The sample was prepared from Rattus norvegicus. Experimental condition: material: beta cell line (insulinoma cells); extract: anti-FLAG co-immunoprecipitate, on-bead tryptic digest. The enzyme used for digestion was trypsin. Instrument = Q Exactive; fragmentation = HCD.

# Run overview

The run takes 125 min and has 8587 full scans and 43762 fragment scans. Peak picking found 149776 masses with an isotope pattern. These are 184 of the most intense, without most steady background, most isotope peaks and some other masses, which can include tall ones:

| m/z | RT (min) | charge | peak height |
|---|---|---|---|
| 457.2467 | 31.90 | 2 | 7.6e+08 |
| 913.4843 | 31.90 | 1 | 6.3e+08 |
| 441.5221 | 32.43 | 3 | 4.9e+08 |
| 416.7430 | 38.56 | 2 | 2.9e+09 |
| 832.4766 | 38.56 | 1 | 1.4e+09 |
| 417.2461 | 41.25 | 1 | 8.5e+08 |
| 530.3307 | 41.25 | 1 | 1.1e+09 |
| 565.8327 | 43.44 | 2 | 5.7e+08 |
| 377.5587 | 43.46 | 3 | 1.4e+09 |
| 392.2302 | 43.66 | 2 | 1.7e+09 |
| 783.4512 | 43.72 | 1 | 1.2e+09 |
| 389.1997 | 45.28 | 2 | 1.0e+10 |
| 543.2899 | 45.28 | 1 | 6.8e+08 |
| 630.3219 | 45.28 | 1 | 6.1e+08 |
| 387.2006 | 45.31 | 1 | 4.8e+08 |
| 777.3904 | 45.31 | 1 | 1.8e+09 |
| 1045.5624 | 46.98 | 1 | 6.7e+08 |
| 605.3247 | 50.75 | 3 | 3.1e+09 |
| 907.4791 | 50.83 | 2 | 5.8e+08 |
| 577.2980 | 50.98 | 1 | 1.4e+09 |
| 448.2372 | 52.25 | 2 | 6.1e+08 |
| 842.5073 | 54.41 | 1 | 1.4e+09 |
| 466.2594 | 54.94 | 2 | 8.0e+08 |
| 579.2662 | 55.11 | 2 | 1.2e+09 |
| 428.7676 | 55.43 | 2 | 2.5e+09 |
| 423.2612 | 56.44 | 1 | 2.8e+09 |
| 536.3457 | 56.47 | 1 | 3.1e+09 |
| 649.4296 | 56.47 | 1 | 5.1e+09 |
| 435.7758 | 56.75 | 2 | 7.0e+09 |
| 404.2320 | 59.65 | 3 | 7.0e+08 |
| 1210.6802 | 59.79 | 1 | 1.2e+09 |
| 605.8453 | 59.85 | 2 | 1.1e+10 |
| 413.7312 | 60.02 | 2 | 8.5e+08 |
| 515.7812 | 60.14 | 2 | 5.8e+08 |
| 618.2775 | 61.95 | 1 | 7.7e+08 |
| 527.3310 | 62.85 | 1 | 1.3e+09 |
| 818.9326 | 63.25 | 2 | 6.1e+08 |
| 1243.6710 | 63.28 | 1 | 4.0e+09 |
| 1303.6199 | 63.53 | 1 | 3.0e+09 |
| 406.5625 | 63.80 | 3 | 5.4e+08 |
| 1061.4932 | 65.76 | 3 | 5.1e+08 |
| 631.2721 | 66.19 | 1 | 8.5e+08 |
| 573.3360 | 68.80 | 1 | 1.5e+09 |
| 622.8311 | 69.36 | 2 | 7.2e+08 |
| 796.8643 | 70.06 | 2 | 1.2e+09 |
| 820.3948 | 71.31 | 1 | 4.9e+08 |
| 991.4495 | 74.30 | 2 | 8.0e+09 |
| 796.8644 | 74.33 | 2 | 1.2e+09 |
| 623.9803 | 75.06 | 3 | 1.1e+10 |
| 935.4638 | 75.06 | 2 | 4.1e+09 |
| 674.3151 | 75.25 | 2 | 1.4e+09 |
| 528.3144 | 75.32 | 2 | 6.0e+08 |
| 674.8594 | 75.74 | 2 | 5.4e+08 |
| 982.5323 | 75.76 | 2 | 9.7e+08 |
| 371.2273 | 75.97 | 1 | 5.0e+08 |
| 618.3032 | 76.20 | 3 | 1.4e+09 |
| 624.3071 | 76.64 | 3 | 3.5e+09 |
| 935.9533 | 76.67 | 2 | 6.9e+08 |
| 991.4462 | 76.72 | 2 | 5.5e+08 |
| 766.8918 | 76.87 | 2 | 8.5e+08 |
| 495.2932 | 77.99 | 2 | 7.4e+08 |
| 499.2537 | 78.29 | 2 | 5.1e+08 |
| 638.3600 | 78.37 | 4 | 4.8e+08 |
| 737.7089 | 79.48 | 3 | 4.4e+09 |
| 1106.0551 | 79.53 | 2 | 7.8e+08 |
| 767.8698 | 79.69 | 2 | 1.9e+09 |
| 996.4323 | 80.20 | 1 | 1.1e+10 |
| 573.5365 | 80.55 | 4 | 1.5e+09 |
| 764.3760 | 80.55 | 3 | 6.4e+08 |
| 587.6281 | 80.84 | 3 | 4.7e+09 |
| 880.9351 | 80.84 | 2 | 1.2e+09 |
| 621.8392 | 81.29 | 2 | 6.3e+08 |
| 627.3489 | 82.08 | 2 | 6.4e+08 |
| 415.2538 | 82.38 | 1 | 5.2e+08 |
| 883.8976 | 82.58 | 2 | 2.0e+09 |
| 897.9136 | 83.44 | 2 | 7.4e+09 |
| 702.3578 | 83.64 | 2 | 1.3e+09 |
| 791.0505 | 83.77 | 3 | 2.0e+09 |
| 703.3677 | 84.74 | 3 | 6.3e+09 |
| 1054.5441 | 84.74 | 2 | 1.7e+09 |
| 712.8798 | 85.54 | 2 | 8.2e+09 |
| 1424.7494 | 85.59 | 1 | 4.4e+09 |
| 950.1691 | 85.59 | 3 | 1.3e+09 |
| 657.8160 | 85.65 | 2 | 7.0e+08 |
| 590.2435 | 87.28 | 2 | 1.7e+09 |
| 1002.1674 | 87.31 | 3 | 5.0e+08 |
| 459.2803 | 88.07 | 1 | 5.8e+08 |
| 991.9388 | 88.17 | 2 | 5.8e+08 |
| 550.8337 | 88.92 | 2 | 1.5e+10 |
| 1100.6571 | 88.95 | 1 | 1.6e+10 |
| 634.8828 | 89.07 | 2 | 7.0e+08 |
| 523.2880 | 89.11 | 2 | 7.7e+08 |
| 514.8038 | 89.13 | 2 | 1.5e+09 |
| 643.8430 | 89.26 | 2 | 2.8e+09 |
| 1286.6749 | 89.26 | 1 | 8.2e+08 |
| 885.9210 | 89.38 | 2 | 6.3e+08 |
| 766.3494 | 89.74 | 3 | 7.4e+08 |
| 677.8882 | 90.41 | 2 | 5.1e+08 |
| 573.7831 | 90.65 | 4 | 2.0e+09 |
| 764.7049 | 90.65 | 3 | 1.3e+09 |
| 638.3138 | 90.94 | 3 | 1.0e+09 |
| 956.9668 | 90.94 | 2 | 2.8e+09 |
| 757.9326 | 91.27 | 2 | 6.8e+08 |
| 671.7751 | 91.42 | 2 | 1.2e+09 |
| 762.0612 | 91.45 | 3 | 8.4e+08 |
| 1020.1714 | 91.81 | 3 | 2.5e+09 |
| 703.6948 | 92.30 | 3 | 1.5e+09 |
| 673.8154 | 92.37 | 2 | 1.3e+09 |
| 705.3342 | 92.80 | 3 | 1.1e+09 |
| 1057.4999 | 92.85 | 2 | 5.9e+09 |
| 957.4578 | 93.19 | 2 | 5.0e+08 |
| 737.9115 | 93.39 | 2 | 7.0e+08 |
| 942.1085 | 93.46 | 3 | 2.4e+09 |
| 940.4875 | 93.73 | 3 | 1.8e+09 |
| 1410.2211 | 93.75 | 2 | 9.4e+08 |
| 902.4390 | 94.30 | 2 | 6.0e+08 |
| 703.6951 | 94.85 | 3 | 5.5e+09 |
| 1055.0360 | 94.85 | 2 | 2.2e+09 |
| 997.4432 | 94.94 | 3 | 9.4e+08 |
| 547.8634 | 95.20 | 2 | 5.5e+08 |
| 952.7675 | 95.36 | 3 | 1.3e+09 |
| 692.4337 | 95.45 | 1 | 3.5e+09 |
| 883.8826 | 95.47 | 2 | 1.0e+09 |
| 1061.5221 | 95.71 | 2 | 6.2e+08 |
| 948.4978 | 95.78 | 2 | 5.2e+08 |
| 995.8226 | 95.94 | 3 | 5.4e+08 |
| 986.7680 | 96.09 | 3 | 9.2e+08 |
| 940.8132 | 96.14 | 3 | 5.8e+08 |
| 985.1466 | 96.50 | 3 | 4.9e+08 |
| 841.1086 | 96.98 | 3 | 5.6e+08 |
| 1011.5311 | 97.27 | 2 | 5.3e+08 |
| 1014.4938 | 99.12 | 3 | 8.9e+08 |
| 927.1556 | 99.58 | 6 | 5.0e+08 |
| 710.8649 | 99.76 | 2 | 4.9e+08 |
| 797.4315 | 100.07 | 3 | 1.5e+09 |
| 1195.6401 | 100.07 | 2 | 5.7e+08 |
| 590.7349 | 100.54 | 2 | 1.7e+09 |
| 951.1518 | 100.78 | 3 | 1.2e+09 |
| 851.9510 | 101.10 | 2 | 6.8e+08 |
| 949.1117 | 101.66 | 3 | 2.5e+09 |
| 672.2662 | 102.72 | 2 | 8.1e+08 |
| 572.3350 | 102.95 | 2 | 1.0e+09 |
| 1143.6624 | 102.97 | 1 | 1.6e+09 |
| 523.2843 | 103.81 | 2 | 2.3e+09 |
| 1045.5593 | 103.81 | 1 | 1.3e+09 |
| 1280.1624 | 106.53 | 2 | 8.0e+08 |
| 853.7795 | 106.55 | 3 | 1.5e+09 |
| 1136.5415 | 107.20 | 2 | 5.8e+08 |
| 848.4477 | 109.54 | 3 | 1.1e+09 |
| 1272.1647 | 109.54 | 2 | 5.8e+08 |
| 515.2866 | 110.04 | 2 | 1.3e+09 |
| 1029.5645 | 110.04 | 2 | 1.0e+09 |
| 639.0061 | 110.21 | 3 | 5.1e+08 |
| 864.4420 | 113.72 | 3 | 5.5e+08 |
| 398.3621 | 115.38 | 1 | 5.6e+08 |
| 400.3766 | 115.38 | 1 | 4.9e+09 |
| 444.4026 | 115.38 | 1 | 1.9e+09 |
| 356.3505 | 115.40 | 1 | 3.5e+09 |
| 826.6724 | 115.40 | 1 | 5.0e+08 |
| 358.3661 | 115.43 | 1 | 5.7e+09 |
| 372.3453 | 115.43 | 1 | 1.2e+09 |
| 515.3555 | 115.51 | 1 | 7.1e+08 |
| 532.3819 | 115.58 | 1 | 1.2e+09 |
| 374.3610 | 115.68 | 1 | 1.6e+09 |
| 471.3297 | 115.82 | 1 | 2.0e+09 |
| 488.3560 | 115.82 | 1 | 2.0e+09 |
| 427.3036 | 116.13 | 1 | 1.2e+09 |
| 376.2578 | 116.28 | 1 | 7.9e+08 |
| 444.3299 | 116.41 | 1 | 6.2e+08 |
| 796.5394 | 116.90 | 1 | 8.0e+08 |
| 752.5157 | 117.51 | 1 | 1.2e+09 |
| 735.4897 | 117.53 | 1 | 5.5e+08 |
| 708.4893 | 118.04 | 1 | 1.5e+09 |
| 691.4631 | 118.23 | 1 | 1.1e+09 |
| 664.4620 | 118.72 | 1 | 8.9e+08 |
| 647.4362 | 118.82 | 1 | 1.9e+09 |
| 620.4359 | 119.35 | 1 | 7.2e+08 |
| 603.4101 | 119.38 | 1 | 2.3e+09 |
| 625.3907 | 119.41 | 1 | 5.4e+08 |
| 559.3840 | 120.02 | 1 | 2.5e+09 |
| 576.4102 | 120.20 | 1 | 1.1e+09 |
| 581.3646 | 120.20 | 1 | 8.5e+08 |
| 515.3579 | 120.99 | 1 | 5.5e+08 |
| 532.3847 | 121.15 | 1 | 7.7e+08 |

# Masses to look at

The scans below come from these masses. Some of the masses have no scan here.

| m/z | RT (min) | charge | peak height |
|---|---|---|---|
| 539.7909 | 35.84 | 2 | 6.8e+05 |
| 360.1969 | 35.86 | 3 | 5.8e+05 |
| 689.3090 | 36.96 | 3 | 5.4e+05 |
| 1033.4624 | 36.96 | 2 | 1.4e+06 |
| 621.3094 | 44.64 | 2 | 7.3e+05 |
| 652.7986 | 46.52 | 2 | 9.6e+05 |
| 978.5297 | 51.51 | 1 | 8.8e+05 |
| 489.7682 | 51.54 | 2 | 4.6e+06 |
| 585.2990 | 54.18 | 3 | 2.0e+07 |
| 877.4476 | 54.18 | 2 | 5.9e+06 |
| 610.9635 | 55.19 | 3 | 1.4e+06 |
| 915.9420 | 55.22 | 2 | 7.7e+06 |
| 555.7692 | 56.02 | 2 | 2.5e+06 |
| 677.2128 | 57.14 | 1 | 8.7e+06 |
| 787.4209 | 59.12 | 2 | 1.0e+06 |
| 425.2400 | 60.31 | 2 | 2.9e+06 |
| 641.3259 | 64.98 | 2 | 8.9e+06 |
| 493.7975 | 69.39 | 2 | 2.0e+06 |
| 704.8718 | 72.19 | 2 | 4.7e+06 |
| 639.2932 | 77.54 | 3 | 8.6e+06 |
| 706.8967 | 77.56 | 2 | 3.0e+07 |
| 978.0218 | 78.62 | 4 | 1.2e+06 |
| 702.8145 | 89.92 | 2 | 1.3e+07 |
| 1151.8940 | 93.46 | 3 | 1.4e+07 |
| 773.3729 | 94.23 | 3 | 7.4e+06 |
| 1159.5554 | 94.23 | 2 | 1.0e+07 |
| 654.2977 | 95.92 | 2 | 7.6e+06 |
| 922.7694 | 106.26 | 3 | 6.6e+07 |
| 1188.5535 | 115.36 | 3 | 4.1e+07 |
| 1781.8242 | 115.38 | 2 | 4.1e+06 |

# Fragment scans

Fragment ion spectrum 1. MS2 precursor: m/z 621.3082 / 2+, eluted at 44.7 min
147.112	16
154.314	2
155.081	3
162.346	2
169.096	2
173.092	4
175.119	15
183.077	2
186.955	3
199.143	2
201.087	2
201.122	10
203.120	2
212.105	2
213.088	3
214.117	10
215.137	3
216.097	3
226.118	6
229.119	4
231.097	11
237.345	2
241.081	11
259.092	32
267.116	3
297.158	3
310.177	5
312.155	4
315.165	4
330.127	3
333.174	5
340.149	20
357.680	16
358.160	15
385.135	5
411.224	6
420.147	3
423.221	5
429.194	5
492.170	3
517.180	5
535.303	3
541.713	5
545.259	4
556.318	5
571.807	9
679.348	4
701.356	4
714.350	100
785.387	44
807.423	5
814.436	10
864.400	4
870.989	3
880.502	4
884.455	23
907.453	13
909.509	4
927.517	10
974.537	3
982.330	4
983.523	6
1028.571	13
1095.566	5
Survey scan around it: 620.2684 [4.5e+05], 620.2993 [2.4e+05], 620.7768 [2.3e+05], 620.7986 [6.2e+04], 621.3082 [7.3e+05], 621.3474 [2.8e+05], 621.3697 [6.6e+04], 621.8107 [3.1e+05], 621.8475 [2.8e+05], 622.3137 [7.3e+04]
Assigned peaks: 714.350 = y8, 785.387 = y9, 259.092 = b2, 884.455 = y10, 340.149 = b3-H2O, 357.680 = y8²⁺, 175.119 = y1, 358.160 = b3, 231.097 = a2, 241.081 = b2-H2O, 201.122 = int. EV-CO, 226.118 = int. APG, 983.523 = y11, 229.119 = int. EV, 173.092 = int. AE-CO, 155.081 = int. PG, 201.087 = int. AE, 199.143 = int. VV, 169.096 = int. AP, 183.077 = int. AE-H2O
Peptide: EEVVAPGGAGAER (90%)
Likely interfering peptide: VNTLIRPDGEK/2 at m/z 621.35, with 147.112 = y1, 214.117 = b2, 315.165 = b3, 333.174 = y3, 701.356 = y6, 814.436 = y7, 909.509 = b8, 927.517 = y8, 1028.571 = y9

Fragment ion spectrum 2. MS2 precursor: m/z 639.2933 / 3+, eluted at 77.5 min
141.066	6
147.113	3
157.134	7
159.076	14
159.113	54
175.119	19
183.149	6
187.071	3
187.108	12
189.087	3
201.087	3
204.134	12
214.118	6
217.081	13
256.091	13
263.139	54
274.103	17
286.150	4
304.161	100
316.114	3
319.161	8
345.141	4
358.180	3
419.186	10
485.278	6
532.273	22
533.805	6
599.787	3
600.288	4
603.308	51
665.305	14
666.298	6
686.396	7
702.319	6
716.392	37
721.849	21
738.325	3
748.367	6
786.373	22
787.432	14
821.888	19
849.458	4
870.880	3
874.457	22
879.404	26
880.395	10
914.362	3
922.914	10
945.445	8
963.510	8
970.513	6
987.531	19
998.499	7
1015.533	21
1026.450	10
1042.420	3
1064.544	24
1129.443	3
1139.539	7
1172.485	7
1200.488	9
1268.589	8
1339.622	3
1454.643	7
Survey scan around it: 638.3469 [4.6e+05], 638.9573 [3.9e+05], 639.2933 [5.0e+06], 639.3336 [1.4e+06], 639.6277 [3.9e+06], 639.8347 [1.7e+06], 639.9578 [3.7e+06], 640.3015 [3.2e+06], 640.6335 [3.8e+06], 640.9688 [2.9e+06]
Assigned peaks: none made
Peptide: unidentified

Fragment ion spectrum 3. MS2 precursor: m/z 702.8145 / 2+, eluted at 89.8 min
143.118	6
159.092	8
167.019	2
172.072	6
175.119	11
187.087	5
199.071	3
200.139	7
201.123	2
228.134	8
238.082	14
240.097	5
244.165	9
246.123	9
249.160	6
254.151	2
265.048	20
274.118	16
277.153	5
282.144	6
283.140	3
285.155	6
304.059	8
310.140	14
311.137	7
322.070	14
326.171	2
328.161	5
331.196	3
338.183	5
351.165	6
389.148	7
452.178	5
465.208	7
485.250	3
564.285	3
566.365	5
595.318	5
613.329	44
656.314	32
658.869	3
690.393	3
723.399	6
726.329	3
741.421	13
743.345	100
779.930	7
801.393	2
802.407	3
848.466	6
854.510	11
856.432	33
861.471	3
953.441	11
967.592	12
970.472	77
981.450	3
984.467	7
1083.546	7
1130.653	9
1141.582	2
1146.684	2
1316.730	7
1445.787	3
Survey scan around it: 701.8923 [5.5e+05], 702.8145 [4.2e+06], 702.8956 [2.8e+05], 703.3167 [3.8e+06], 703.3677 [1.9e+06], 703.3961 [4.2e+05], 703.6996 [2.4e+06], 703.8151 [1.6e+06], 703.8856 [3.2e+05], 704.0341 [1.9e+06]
Assigned peaks: 743.345 = y6, 970.472 = y8, 856.432 = y7, 656.314 = y5, 265.048 = b2, 322.070 = b3, 953.441 = y8-NH3, 175.119 = y1, 228.134 = int. IN, 304.059 = b3-H2O, 311.137 = int. FY, 200.139 = int. IN-CO, 172.072 = int. GN, 285.155 = int. GIN, 338.183 = y2, 485.250 = y3, 201.123 = int. IS
Peptide: C[Dioxidation]EGINISGNFYR (90%)

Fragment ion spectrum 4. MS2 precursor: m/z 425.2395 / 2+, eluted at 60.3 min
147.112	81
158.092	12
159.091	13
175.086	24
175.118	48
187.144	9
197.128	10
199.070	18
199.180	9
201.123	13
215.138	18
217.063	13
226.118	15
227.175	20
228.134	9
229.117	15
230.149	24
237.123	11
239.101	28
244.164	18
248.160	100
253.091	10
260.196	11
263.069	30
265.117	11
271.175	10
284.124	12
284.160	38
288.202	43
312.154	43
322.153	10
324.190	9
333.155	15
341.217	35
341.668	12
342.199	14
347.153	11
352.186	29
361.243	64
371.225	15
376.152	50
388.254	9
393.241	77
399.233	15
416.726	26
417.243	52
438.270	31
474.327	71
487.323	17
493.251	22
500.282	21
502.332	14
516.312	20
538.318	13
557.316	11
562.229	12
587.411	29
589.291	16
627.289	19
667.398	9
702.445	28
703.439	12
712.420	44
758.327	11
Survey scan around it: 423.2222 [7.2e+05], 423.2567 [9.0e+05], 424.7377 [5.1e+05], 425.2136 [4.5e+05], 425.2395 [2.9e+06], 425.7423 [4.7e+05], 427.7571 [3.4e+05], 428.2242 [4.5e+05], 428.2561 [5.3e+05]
Assigned peaks: 248.160 = y2, 147.112 = y1, 393.241 = prec-CH4SO²⁺, 474.327 = y4, 361.243 = y3, 376.152 = b3, 312.154 = b3-CH4SO, 263.069 = b2, 587.411 = y5, 416.726 = prec-NH3²⁺, 230.149 = y2-H2O, 199.070 = b2-CH4SO, 342.199 = int. DLL, 538.318 = b5-CH4SO
Peptide: M[Oxidation]DLLLTK (99%)

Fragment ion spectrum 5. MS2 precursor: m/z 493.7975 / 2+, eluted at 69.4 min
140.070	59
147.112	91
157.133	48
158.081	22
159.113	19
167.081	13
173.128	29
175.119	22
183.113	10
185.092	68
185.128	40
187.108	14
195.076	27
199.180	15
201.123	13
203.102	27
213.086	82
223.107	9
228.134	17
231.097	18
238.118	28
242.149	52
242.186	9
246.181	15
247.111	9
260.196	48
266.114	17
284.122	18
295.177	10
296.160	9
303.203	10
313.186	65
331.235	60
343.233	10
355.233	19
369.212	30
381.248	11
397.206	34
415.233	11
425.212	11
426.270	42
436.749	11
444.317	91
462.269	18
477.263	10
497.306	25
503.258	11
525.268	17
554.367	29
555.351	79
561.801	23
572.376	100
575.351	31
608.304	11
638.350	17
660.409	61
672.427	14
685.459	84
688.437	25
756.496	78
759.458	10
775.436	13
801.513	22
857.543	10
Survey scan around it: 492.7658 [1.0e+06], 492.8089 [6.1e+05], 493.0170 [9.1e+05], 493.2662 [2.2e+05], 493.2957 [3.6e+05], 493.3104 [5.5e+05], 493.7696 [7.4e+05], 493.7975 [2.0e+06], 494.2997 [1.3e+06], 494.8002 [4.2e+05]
Assigned peaks: 572.376 = y5, 147.112 = y1, 444.317 = y4, 685.459 = y6, 213.086 = b2-H2O, 555.351 = y5-NH3, 756.496 = y7, 313.186 = int. ALQ, 331.235 = y3, 242.149 = int. LQ, 157.133 = int. AL-CO, 260.196 = y2, 426.270 = int. ALQL, 185.128 = int. AL, 397.206 = b4-H2O, 203.102 = a2, 355.233 = int. LQL, 284.122 = b3-H2O, 231.097 = b2, 525.268 = b5-H2O, 638.350 = b6-H2O, 857.543 = y8, 343.233 = y6²⁺, 242.186 = y2-H2O
Peptide: ETALQLAIK (99%)
Likely interfering peptide: SVILISTVR/2 at m/z 494.31, with 175.119 = y1, 187.108 = b2, 462.269 = y4, 575.351 = y5, 688.437 = y6, 801.513 = y7

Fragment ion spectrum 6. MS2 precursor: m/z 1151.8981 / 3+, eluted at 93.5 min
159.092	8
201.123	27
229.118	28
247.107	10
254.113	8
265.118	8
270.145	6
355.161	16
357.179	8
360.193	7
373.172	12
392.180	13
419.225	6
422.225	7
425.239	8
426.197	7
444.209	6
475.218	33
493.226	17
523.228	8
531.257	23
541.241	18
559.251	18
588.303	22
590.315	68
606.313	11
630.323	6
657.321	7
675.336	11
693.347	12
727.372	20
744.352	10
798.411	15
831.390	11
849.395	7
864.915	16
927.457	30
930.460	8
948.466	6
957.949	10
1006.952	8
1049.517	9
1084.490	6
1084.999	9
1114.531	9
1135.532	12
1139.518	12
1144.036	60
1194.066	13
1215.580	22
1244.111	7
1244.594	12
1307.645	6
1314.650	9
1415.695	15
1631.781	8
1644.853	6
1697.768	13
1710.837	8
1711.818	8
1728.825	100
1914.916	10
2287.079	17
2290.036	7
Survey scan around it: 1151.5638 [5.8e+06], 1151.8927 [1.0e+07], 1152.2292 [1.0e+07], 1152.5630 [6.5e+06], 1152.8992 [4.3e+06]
Assigned peaks: 531.257 = y8²⁺, 1415.695 = b25-H2O²⁺, 1244.594 = b22-NH3²⁺, 957.949 = b17²⁺, 1914.916 = b17, 930.460 = b9-H2O, 1244.111 = b22-H2O²⁺, 948.466 = b9, 419.225 = b4
Peptide: IASFEEASLQLMSHIEQFLDTNETLYFM[Oxidation]K as its M+2 isotope (25%); else HMHRINQLTGANITVYHTFHDEVDEYRR as its M+1 isotope (20%); else something else (55%)
Different peptides fit this precursor.

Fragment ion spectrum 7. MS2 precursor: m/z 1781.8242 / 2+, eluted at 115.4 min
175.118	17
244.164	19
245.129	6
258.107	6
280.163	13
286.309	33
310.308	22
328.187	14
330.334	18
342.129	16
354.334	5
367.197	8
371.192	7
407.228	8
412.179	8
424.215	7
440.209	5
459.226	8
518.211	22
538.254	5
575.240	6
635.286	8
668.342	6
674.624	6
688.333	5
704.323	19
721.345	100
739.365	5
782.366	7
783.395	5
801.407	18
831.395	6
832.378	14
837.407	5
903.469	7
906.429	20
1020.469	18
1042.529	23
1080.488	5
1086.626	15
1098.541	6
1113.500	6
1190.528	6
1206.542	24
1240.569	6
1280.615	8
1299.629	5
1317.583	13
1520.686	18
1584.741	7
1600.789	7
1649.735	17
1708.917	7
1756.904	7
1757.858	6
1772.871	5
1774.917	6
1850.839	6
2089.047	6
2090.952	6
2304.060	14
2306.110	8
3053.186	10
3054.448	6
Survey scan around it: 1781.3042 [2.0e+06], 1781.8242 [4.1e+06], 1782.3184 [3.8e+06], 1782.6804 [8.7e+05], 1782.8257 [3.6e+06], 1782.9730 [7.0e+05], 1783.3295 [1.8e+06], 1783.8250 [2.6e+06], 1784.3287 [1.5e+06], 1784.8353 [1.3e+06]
Assigned peaks: 721.345 = y6, 1206.542 = y10, 906.429 = y8, 704.323 = y6-NH3, 1020.469 = y9, 1520.686 = y12, 1649.735 = y13, 342.129 = int. PED, 832.378 = y7-NH3, 2304.060 = y19, 1317.583 = y11-NH3, 635.286 = b6, 412.179 = int. PAEN, 424.215 = y3, 831.395 = b8-H2O, 575.240 = int. PAENY, 1240.569 = b11-H2O
Peptide: VSLTCMITDFFPEDITVEWQWNGQPAENYK as its M+1 isotope (90%)

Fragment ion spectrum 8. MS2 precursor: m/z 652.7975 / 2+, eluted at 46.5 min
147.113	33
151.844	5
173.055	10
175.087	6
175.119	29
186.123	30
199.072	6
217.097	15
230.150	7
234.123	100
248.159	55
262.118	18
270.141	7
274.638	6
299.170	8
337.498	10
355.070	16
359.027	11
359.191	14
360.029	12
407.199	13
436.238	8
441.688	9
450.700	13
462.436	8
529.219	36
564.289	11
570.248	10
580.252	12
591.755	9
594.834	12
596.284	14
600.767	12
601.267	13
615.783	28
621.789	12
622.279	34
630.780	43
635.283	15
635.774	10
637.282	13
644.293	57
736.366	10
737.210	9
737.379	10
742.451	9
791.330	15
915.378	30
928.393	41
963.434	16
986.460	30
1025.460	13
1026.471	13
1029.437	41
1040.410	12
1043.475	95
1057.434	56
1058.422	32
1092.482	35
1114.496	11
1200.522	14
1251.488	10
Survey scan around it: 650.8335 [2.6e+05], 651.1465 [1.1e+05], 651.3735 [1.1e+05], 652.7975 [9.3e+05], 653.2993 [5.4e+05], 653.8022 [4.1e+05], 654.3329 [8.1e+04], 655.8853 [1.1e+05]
Assigned peaks: none made
Peptide: none found

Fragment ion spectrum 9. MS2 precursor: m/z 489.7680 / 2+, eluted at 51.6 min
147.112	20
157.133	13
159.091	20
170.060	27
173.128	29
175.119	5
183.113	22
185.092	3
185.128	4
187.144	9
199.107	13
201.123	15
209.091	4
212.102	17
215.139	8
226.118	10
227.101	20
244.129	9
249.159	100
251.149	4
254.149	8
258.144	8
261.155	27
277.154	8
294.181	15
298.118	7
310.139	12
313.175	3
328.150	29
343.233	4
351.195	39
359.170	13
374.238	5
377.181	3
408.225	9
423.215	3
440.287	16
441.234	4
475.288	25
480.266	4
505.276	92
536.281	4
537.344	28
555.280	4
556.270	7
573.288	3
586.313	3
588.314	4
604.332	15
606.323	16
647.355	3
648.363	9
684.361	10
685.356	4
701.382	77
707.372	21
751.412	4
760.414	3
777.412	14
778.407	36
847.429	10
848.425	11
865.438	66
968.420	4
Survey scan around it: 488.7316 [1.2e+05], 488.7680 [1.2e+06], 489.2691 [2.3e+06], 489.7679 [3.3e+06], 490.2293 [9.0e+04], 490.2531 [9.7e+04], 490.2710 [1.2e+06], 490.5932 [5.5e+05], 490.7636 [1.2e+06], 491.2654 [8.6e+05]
Assigned peaks: 505.276 = y4, 865.438 = y8, 778.407 = y7, 173.128 = a2, 183.113 = b2-H2O, 707.372 = y6, 147.112 = y1, 606.323 = y5, 294.181 = y2, 201.123 = b2, 359.170 = int. PNF, 847.429 = y8-H2O, 408.225 = y3, 277.154 = y2-NH3, 254.149 = b3-H2O, 588.314 = y5-H2O, 685.356 = b7
Peptide: ISATTPNFK (99%)

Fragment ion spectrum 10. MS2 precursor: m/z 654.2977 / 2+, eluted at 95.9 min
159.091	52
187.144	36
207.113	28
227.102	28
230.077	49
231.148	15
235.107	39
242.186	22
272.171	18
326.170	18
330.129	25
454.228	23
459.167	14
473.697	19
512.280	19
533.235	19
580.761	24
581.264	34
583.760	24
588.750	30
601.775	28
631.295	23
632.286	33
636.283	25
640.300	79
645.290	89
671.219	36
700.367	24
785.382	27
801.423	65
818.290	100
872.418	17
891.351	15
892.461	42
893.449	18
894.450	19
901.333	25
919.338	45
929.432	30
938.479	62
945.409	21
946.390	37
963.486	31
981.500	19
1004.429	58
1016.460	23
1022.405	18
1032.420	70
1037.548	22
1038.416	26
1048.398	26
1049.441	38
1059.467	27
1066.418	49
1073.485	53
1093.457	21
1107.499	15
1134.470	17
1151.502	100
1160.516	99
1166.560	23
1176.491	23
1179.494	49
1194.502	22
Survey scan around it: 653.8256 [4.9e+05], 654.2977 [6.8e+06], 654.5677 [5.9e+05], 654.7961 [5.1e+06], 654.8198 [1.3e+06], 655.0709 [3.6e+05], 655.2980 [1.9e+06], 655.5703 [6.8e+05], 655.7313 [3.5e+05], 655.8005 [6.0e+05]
Assigned peaks: none made
Peptide: unassigned

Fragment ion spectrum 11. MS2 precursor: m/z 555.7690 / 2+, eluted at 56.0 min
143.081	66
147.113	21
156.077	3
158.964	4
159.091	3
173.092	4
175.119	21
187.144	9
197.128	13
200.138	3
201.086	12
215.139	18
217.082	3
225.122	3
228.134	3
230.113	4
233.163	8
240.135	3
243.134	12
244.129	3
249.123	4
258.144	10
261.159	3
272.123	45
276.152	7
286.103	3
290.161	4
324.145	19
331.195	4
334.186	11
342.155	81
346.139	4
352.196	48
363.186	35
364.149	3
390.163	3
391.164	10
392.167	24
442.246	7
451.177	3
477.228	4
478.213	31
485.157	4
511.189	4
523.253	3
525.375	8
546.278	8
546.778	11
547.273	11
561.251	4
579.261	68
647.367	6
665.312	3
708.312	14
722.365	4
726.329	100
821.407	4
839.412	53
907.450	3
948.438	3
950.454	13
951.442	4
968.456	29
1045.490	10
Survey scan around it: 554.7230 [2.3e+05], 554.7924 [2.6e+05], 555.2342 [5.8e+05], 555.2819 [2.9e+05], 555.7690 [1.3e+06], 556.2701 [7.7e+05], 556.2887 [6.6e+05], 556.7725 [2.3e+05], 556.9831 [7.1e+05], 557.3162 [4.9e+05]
Assigned peaks: 726.329 = y6, 579.261 = y5, 143.081 = b2, 839.412 = y7, 272.123 = b3, 363.186 = y3, 478.213 = y4, 968.456 = y8, 147.113 = y1, 215.139 = int. EL-CO, 708.312 = y6-H2O, 243.134 = int. EL, 201.086 = int. AE, 258.144 = y2-H2O, 233.163 = int. LF-CO, 276.152 = y2, 173.092 = int. AE-CO, 561.251 = y5-H2O, 821.407 = y7-H2O, 346.139 = int. FTD-H2O, 249.123 = int. FT, 244.129 = a3, 225.122 = int. EL-H2O, 261.159 = int. LF, 217.082 = int. TD, 364.149 = int. FTD
Peptide: AAELFTDSEK (99%)

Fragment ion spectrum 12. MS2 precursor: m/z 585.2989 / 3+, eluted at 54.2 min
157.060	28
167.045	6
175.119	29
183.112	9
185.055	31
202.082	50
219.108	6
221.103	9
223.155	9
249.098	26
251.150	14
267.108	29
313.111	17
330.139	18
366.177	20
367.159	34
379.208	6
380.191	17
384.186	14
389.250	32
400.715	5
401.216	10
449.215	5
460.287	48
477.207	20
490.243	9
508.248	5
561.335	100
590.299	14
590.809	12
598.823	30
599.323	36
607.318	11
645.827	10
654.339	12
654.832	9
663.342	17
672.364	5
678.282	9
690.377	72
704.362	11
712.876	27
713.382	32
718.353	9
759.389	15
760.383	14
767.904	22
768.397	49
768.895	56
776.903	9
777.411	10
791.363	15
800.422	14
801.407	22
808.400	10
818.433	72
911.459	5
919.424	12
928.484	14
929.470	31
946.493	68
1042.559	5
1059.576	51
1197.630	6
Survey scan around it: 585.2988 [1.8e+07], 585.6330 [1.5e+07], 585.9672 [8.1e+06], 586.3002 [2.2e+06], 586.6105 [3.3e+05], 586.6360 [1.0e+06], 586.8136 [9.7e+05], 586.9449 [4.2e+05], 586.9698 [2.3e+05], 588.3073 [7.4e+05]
Assigned peaks: 561.335 = y5, 690.377 = y6, 818.433 = y7, 946.493 = y8, 768.895 = y13-NH3²⁺ 13C, 1059.576 = y9, 202.082 = b2, 768.397 = y13-NH3²⁺, 460.287 = y4, 599.323 = y10²⁺ 13C, 389.250 = y3, 713.382 = y12²⁺ 13C, 929.470 = y8-NH3, 185.055 = b2-NH3, 598.823 = y10²⁺, 175.119 = y1, 267.108 = int. EH, 712.876 = y12²⁺, 249.098 = int. EH-H2O, 767.904 = y13-H2O²⁺, 801.407 = y7-NH3, 366.177 = int. VEH, 330.139 = b3, 663.342 = y11²⁺, 380.191 = int. EHL, 313.111 = b3-NH3, 791.363 = b7-NH3, 800.422 = y7-H2O, 251.150 = int. HL, 928.484 = y8-H2O, 654.339 = y11-H2O²⁺, 919.424 = b8-NH3, 704.362 = y12-NH3²⁺, 808.400 = b7, 777.411 = y13²⁺ 13C, 654.832 = y11-NH3²⁺, 776.903 = y13²⁺, 678.282 = b6-NH3, 223.155 = int. HL-CO, 379.208 = int. HLQ, 508.248 = int. EHLQ, 1042.559 = y9-NH3, 400.715 = y7-H2O²⁺, 672.364 = y6-H2O
Peptide: SNQVEHLQQETATLR (99%)

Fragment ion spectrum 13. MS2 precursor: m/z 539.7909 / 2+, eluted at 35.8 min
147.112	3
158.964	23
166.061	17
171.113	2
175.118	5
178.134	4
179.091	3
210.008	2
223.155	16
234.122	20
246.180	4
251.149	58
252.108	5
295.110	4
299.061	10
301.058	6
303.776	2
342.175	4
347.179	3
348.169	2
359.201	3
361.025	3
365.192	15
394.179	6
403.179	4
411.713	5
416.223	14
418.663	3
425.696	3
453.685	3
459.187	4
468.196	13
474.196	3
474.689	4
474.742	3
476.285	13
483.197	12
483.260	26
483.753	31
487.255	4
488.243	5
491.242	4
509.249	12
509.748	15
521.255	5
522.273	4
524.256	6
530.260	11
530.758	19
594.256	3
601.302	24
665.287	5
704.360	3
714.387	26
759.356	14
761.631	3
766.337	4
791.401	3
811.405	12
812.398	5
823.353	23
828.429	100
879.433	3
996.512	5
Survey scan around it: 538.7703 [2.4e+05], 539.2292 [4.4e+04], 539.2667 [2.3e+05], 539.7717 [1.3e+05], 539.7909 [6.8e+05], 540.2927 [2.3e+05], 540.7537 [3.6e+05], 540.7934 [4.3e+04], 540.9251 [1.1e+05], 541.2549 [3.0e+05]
Assigned peaks: 828.429 = y8, 251.149 = b2, 714.387 = y7, 601.302 = y6, 223.155 = a2, 365.192 = b3, 416.223 = y4, 811.405 = y8-NH3, 252.108 = int. HN, 175.118 = y1, 487.255 = y5, 342.175 = y3-NH3, 347.179 = b3-H2O, 359.201 = y3, 348.169 = b3-NH3
Peptide: LHNLNAGPSR (99%)

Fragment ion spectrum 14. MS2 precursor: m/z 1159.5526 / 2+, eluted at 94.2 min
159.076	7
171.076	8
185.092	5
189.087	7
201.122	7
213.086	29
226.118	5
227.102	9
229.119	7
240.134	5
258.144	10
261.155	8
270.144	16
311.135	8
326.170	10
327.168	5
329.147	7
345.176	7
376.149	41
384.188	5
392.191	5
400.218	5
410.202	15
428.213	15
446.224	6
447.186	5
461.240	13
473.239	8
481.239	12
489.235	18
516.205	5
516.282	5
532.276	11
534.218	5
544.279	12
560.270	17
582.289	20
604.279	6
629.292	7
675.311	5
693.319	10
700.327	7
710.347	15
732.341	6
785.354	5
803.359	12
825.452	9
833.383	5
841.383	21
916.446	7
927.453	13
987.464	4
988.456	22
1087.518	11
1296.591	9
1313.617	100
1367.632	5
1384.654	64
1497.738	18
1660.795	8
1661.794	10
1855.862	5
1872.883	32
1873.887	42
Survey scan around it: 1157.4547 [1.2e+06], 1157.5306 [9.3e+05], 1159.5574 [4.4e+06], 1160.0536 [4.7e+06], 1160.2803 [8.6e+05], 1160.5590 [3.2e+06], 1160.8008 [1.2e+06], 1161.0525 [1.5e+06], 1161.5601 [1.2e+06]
Assigned peaks: 1313.617 = y11, 1384.654 = y12, 1873.887 = y16 13C, 376.149 = int. PDY, 1872.883 = y16, 213.086 = int. PD, 988.456 = y8, 841.383 = y7, 582.289 = y5, 489.235 = int. PDYI, 1497.738 = y13, 560.270 = int. PDYIA, 270.144 = b3-H2O, 710.347 = y6, 428.213 = b5-H2O, 481.239 = y4, 803.359 = b8-H2O, 1087.518 = y9, 326.170 = int. PEV, 258.144 = int. TVG, 1661.794 = y14 13C, 693.319 = y6-NH3, 227.102 = int. PE, 1296.591 = y11-NH3, 1660.795 = y14, 473.239 = int. PEVF, 261.155 = y2, 171.076 = b2-H2O, 201.122 = int. TV, 189.087 = b2, 916.446 = b9-H2O, 159.076 = int. GT, 229.119 = int. EV, 345.176 = b4, 732.341 = int. PEVFMQ, 446.224 = b5, 604.279 = int. PEVFM, 1855.862 = y16-NH3, 185.092 = int. PD-CO, 240.134 = int. TVG-H2O, 1367.632 = y12-NH3, 327.168 = b4-H2O, 987.464 = y17²⁺
Peptide: STVGTPDYIAPEVFMQTGYNK (99%)

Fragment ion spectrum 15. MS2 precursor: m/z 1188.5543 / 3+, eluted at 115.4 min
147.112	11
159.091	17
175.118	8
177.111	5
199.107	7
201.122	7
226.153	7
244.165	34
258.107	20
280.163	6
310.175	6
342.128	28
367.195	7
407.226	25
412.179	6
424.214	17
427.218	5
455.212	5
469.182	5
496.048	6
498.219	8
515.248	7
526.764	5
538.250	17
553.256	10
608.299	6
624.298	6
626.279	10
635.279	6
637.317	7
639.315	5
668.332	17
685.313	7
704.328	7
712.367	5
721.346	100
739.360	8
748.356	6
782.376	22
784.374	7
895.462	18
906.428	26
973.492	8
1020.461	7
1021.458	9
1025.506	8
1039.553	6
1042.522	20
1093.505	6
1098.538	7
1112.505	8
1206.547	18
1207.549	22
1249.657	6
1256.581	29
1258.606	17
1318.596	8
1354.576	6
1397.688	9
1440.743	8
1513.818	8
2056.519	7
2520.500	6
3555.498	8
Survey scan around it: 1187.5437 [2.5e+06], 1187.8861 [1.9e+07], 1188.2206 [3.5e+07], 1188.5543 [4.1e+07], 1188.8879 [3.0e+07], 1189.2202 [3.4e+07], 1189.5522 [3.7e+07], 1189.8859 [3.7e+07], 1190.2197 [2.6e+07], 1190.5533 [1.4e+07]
Assigned peaks: 721.346 = y6, 342.128 = int. PED, 906.428 = y8, 1207.549 = y10 13C, 1206.547 = y10, 1258.606 = b11, 159.091 = imm. W, 424.214 = y3, 147.112 = y1, 553.256 = y4, 1021.458 = y9 13C, 1020.461 = y9, 704.328 = y6-NH3, 310.175 = y2, 635.279 = b6, 748.356 = b7, 624.298 = y5, 412.179 = int. PAEN, 1093.505 = b10-H2O, 455.212 = int. PEDI
Peptide: VSLTCMITDFFPEDITVEWQWNGQPAENYK as its M+2 isotope (85%); else something else (15%)

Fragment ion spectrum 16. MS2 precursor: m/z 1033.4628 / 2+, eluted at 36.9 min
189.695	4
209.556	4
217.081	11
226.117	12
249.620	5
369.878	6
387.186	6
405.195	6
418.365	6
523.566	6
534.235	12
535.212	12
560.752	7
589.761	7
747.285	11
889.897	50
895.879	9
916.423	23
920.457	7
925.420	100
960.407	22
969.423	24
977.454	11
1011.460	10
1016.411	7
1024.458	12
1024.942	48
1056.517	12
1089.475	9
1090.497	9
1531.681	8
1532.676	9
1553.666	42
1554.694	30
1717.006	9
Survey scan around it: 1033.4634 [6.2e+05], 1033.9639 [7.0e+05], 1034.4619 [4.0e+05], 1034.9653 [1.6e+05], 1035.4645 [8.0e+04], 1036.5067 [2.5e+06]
Assigned peaks: 925.420 = y16²⁺, 889.897 = y15²⁺, 1024.942 = prec-NH3²⁺, 1553.666 = y13, 916.423 = y16-H2O²⁺, 960.407 = b17²⁺, 534.235 = y4, 226.117 = int. PQ, 1024.458 = prec-H2O²⁺, 217.081 = b2, 747.285 = b7, 1532.676 = b14, 1089.475 = b10, 895.879 = b16²⁺, 405.195 = y3, 387.186 = y3-H2O
Peptide: TDAPQPDVKDEEGKEEEK plus a sodium ion in place of a proton (+21.982 Da), site not determined (90%)

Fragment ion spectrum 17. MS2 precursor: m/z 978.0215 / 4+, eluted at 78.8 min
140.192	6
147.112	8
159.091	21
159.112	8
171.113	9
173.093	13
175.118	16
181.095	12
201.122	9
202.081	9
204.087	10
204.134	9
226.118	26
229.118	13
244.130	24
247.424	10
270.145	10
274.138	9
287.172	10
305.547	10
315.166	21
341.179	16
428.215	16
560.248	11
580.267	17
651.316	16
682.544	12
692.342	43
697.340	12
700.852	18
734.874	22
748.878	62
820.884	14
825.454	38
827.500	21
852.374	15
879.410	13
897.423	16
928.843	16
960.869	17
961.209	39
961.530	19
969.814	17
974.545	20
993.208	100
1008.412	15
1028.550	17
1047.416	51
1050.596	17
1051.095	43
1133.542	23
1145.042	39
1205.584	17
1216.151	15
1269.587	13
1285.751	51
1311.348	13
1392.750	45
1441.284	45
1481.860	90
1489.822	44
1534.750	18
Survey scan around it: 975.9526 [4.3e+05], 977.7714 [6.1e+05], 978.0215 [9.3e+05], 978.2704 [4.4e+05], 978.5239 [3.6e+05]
Assigned peaks: 1481.860 = y14, 1285.751 = y12, 1441.284 = y28²⁺, 1392.750 = y27²⁺, 1489.822 = y29²⁺, 1051.095 = y20²⁺ 13C, 226.118 = b3-H2O, 244.130 = b3, 315.166 = b4, 827.500 = y8, 1205.584 = b26-NH3²⁺, 1050.596 = y20²⁺, 428.215 = int. TTQP, 928.843 = y27³⁺, 173.093 = b2, 270.145 = int. APT, 287.172 = a4, 274.138 = int. ATT, 147.112 = y1
Peptide: ATAAPTAASSTPPPEGATTQPGVHN[Deamidated]LPVPTLFGTVKPTPK as its M+1 isotope (85%); else something else (15%)

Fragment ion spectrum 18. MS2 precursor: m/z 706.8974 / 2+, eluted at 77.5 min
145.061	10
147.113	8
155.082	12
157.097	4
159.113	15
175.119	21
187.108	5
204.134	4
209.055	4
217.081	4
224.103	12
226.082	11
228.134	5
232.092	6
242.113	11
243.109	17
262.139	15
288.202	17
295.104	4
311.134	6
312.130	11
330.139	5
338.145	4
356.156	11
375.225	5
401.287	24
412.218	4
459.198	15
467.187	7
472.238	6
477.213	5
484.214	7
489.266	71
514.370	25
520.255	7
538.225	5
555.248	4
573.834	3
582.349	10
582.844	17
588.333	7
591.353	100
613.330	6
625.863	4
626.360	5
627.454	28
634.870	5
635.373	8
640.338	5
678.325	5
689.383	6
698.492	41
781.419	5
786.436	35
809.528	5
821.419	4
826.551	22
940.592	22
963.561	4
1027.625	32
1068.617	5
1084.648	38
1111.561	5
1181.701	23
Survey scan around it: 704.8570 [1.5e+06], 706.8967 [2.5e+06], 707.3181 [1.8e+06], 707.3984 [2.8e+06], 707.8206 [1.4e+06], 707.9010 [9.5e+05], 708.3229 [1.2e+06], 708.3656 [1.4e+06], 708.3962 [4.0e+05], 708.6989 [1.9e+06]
Assigned peaks: 591.353 = y11²⁺, 698.492 = y6, 1084.648 = y10, 1027.625 = y9, 627.454 = y5, 514.370 = y4, 401.287 = y3, 1181.701 = y11, 826.551 = y7, 940.592 = y8, 175.119 = y1, 582.844 = y11-NH3²⁺, 288.202 = y2, 243.109 = int. NQ, 155.082 = int. PG, 224.103 = int. GSP-H2O, 242.113 = int. GSP, 312.130 = int. SNQ-H2O, 356.156 = int. PGSN, 145.061 = b2, 582.349 = y11-H2O²⁺, 484.214 = int. PGSNQ, 232.092 = b3, 311.134 = b4-H2O, 809.528 = y7-NH3, 626.360 = y12-NH3²⁺, 330.139 = int. SNQ, 634.870 = y12²⁺, 555.248 = int. PGSNQA, 625.863 = y12-H2O²⁺
Peptide: SGSPGSNQALLLLR (99%)

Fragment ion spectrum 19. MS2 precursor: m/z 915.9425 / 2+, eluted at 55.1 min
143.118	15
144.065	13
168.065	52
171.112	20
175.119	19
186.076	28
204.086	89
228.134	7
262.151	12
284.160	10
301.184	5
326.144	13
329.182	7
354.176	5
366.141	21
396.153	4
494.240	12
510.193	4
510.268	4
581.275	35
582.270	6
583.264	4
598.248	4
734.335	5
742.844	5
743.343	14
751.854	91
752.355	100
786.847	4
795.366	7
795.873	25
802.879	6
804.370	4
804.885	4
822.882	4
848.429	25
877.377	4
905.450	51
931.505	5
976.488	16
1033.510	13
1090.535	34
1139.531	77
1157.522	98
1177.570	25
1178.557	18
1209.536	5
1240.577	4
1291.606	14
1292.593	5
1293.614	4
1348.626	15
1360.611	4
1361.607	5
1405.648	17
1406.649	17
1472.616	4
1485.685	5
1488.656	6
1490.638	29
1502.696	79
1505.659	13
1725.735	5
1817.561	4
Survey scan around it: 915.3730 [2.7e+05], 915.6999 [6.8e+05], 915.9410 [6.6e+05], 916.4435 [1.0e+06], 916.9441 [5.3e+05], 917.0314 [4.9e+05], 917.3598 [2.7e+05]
Assigned peaks: 752.355 = y17²⁺ 13C, 751.854 = y17²⁺, 1502.696 = y17, 905.450 = y9, 581.275 = y5, 1090.535 = y12, 848.429 = y8, 1177.570 = y13, 171.112 = b2, 175.119 = y1, 1406.649 = y16 13C, 1405.648 = y16, 976.488 = y10, 143.118 = a2, 1348.626 = y15, 1291.606 = y14, 743.343 = y17-NH3²⁺, 326.144 = int. PGGN, 1033.510 = y11, 494.240 = y4, 262.151 = y2, 329.182 = b4, 228.134 = b3, 742.844 = y17-H2O²⁺, 301.184 = a4, 1485.685 = y17-NH3
Peptide: AVGTPGGNSGGAGPGISTMSR (99%)

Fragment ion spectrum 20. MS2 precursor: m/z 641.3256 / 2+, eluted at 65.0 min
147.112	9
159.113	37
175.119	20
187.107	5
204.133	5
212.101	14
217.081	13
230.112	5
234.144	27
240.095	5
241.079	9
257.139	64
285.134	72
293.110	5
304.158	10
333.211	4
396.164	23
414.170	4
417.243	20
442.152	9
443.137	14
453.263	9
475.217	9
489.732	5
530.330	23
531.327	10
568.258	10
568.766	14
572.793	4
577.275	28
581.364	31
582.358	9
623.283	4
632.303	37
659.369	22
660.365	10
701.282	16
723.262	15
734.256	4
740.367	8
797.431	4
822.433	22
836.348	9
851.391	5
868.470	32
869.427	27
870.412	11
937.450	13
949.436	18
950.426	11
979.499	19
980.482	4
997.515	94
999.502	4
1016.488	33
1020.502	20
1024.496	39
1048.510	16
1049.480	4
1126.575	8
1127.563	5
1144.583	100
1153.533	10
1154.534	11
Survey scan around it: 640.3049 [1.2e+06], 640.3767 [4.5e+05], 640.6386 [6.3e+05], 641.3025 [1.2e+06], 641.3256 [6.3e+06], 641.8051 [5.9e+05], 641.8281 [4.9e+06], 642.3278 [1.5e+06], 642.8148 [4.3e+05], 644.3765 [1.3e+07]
Assigned peaks: 1144.583 = y10, 997.515 = y9, 285.134 = b2, 257.139 = a2, 159.113 = int. VS-CO, 868.470 = y8, 234.144 = y2, 396.164 = b3-H2O, 1020.502 = a9, 979.499 = y9-H2O, 949.436 = b8, 1048.510 = b9, 723.262 = b6, 568.258 = b5-H2O, 475.217 = b8²⁺, 836.348 = b7, 147.112 = y1, 1126.575 = y10-H2O, 1127.563 = y10-NH3, 187.107 = int. VS, 980.482 = y9-NH3, 333.211 = y3, 797.431 = y7, 414.170 = b3, 572.793 = y10²⁺
Peptide: HFEATDILVSK, carrying a sodium ion in place of a proton (+21.982 Da) at an undetermined site (90%)

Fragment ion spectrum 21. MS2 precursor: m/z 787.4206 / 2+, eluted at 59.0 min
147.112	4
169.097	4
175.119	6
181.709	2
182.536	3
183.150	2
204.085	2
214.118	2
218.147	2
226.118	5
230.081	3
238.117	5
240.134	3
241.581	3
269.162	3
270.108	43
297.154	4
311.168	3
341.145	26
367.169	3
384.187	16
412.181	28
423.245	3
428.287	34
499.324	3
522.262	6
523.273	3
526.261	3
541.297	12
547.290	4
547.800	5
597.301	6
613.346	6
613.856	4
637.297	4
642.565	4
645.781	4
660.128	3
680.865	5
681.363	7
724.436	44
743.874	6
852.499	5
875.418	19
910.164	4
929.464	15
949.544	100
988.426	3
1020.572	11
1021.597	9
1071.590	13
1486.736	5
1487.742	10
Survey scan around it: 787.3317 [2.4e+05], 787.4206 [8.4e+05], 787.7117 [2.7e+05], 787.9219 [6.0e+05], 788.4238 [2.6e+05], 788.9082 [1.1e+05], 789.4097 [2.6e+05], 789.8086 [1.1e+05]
Assigned peaks: 949.544 = y11, 724.436 = y8, 270.108 = int. PGD, 428.287 = y4, 412.181 = int. PGDAA, 341.145 = int. PGDA, 929.464 = b12-H2O, 1020.572 = y12, 681.363 = y16²⁺ 13C, 680.865 = y16²⁺, 226.118 = int. APG, 852.499 = y10, 147.112 = y1, 169.097 = int. AP, 297.154 = int. AAPG, 499.324 = y5, 240.134 = int. AAP, 311.168 = b4, 214.118 = b3, 218.147 = y2
Peptide: GGVPGDAAPGAPGAAPLAK (99%)

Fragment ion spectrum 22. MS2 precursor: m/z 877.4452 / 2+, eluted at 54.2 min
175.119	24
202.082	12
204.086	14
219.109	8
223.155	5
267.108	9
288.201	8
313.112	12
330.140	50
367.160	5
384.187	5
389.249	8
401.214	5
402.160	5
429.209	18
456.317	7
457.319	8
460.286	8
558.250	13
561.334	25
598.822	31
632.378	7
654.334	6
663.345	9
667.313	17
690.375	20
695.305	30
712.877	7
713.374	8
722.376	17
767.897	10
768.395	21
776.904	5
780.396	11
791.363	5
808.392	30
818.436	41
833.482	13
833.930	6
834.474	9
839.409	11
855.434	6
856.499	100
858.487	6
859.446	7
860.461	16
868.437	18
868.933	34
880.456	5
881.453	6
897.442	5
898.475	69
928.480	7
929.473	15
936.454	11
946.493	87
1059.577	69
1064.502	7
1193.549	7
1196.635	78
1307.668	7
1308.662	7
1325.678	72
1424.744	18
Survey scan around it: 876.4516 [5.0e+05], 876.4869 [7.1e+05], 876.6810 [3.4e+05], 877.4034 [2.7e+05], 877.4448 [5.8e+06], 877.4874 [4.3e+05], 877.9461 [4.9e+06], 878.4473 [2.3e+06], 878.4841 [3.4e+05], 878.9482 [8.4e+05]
Same neutral mass as scan 12, at another charge and at about the same time. Shared peaks include that scan's y6, y7, y8, y9, y10²⁺, y11²⁺, y12²⁺ and y13²⁺.
Assigned peaks: 946.493 = y8, 1196.635 = y10, 1325.678 = y11, 1059.577 = y9, 330.140 = b3, 818.436 = y7, 868.933 = prec-NH3²⁺, 598.822 = y10²⁺, 808.392 = b7, 695.305 = b6, 561.334 = y5, 175.119 = y1, 768.395 = y13-NH3²⁺, 690.375 = y6, 429.209 = b4, 868.437 = prec-H2O²⁺, 1424.744 = y12, 667.313 = a6, 929.473 = y8-NH3, 558.250 = b5, 313.112 = b3-NH3, 202.082 = b2, 780.396 = a7, 936.454 = b8, 767.897 = y13-H2O²⁺, 663.345 = y11²⁺, 267.108 = int. EH, 389.249 = y3, 713.374 = y12²⁺ 13C, 288.201 = y2, 460.286 = y4, 1308.662 = y11-NH3, 1193.549 = b10, 928.480 = y8-H2O, 1064.502 = b9, 712.877 = y12²⁺, 1307.668 = y11-H2O, 833.930 = y14²⁺, 654.334 = y11-H2O²⁺, 401.214 = a4, 791.363 = b7-NH3, 776.904 = y13²⁺
Peptide: SNQVEHLQQETATLR (99%)

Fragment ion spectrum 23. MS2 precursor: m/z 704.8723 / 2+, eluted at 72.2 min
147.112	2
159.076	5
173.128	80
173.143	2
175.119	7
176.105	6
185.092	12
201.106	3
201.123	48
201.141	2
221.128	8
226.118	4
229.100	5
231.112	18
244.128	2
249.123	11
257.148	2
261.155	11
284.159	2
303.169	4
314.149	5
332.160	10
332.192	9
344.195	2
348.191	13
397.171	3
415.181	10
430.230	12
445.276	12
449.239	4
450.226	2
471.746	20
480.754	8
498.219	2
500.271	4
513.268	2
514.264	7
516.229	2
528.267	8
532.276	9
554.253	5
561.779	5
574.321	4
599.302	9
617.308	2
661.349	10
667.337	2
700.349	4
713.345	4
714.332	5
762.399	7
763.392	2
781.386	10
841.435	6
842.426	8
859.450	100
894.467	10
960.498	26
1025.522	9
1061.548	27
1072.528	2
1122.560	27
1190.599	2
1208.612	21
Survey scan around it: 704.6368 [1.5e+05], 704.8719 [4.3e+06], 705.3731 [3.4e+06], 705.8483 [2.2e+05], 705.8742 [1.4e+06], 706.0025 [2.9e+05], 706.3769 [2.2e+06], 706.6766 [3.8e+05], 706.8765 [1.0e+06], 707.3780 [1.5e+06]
Assigned peaks: 859.450 = y8, 173.128 = a2, 201.123 = b2, 1061.548 = y10, 960.498 = y9, 1208.612 = y11, 471.746 = y9-H2O²⁺, 231.112 = int. FT-H2O, 348.191 = b3, 445.276 = y4, 430.230 = y8²⁺, 261.155 = y2, 249.123 = int. FT, 415.181 = int. PTSE, 661.349 = y6, 599.302 = int. PTSELA, 532.276 = b5-H2O, 332.192 = y3, 528.267 = int. PTSEL, 221.128 = int. FT-CO, 480.754 = y9²⁺, 842.426 = y8-NH3, 762.399 = y7, 841.435 = y8-H2O, 449.239 = b4, 574.321 = y5, 244.128 = y2-NH3, 147.112 = y1, 1190.599 = y11-H2O
Peptide: SIFTTPTSELANK (99%)
Likely interfering peptide: TGQPMINLYTDR/2 at m/z 704.85, with 159.076 = b2, 175.119 = y1, 554.253 = y4, 667.337 = y5, 781.386 = y6, 894.467 = y7, 1122.560 = y9

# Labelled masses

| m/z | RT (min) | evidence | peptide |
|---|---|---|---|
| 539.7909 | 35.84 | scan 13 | LHNLNAGPSR |
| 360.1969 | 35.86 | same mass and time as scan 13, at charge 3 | LHNLNAGPSR |
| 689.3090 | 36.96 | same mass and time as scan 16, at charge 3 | TDAPQPDVKDEEGKEEEK with a sodium ion in place of a proton (+21.982 Da) (unlocalised) |
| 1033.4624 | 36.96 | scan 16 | TDAPQPDVKDEEGKEEEK with a sodium ion in place of a proton (+21.982 Da) (unlocalised) |
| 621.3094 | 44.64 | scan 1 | EEVVAPGGAGAER |
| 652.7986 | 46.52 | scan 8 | unlabelled |
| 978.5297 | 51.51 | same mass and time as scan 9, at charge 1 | ISATTPNFK |
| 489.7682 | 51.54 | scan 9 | ISATTPNFK |
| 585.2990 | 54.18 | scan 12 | SNQVEHLQQETATLR |
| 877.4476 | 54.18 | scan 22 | SNQVEHLQQETATLR |
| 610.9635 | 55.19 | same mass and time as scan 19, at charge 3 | AVGTPGGNSGGAGPGISTMSR |
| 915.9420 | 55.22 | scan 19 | AVGTPGGNSGGAGPGISTMSR |
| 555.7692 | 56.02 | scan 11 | AAELFTDSEK |
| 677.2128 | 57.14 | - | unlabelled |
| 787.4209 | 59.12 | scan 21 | GGVPGDAAPGAPGAAPLAK |
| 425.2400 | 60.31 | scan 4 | M[Oxidation]DLLLTK |
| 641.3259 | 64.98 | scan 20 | HFEATDILVSK with a sodium ion in place of a proton (+21.982 Da) (unlocalised) |
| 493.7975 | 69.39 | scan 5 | ETALQLAIK |
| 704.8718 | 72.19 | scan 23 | SIFTTPTSELANK |
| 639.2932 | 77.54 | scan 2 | unlabelled |
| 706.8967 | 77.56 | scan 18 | SGSPGSNQALLLLR |
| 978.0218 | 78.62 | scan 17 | ATAAPTAASSTPPPEGATTQPGVHN[Deamidated]LPVPTLFGTVKPTPK as its M+1 isotope |
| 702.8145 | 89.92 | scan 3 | C[Dioxidation]EGINISGNFYR |
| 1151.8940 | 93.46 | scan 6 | IASFEEASLQLMSHIEQFLDTNETLYFM[Oxidation]K as its M+2 isotope (only a guess) |
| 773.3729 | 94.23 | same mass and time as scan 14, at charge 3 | STVGTPDYIAPEVFMQTGYNK |
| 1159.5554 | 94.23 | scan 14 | STVGTPDYIAPEVFMQTGYNK |
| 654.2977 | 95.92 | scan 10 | unlabelled |
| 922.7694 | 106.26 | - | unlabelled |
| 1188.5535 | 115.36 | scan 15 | VSLTCMITDFFPEDITVEWQWNGQPAENYK as its M+2 isotope |
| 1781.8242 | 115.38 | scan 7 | VSLTCMITDFFPEDITVEWQWNGQPAENYK as its M+1 isotope |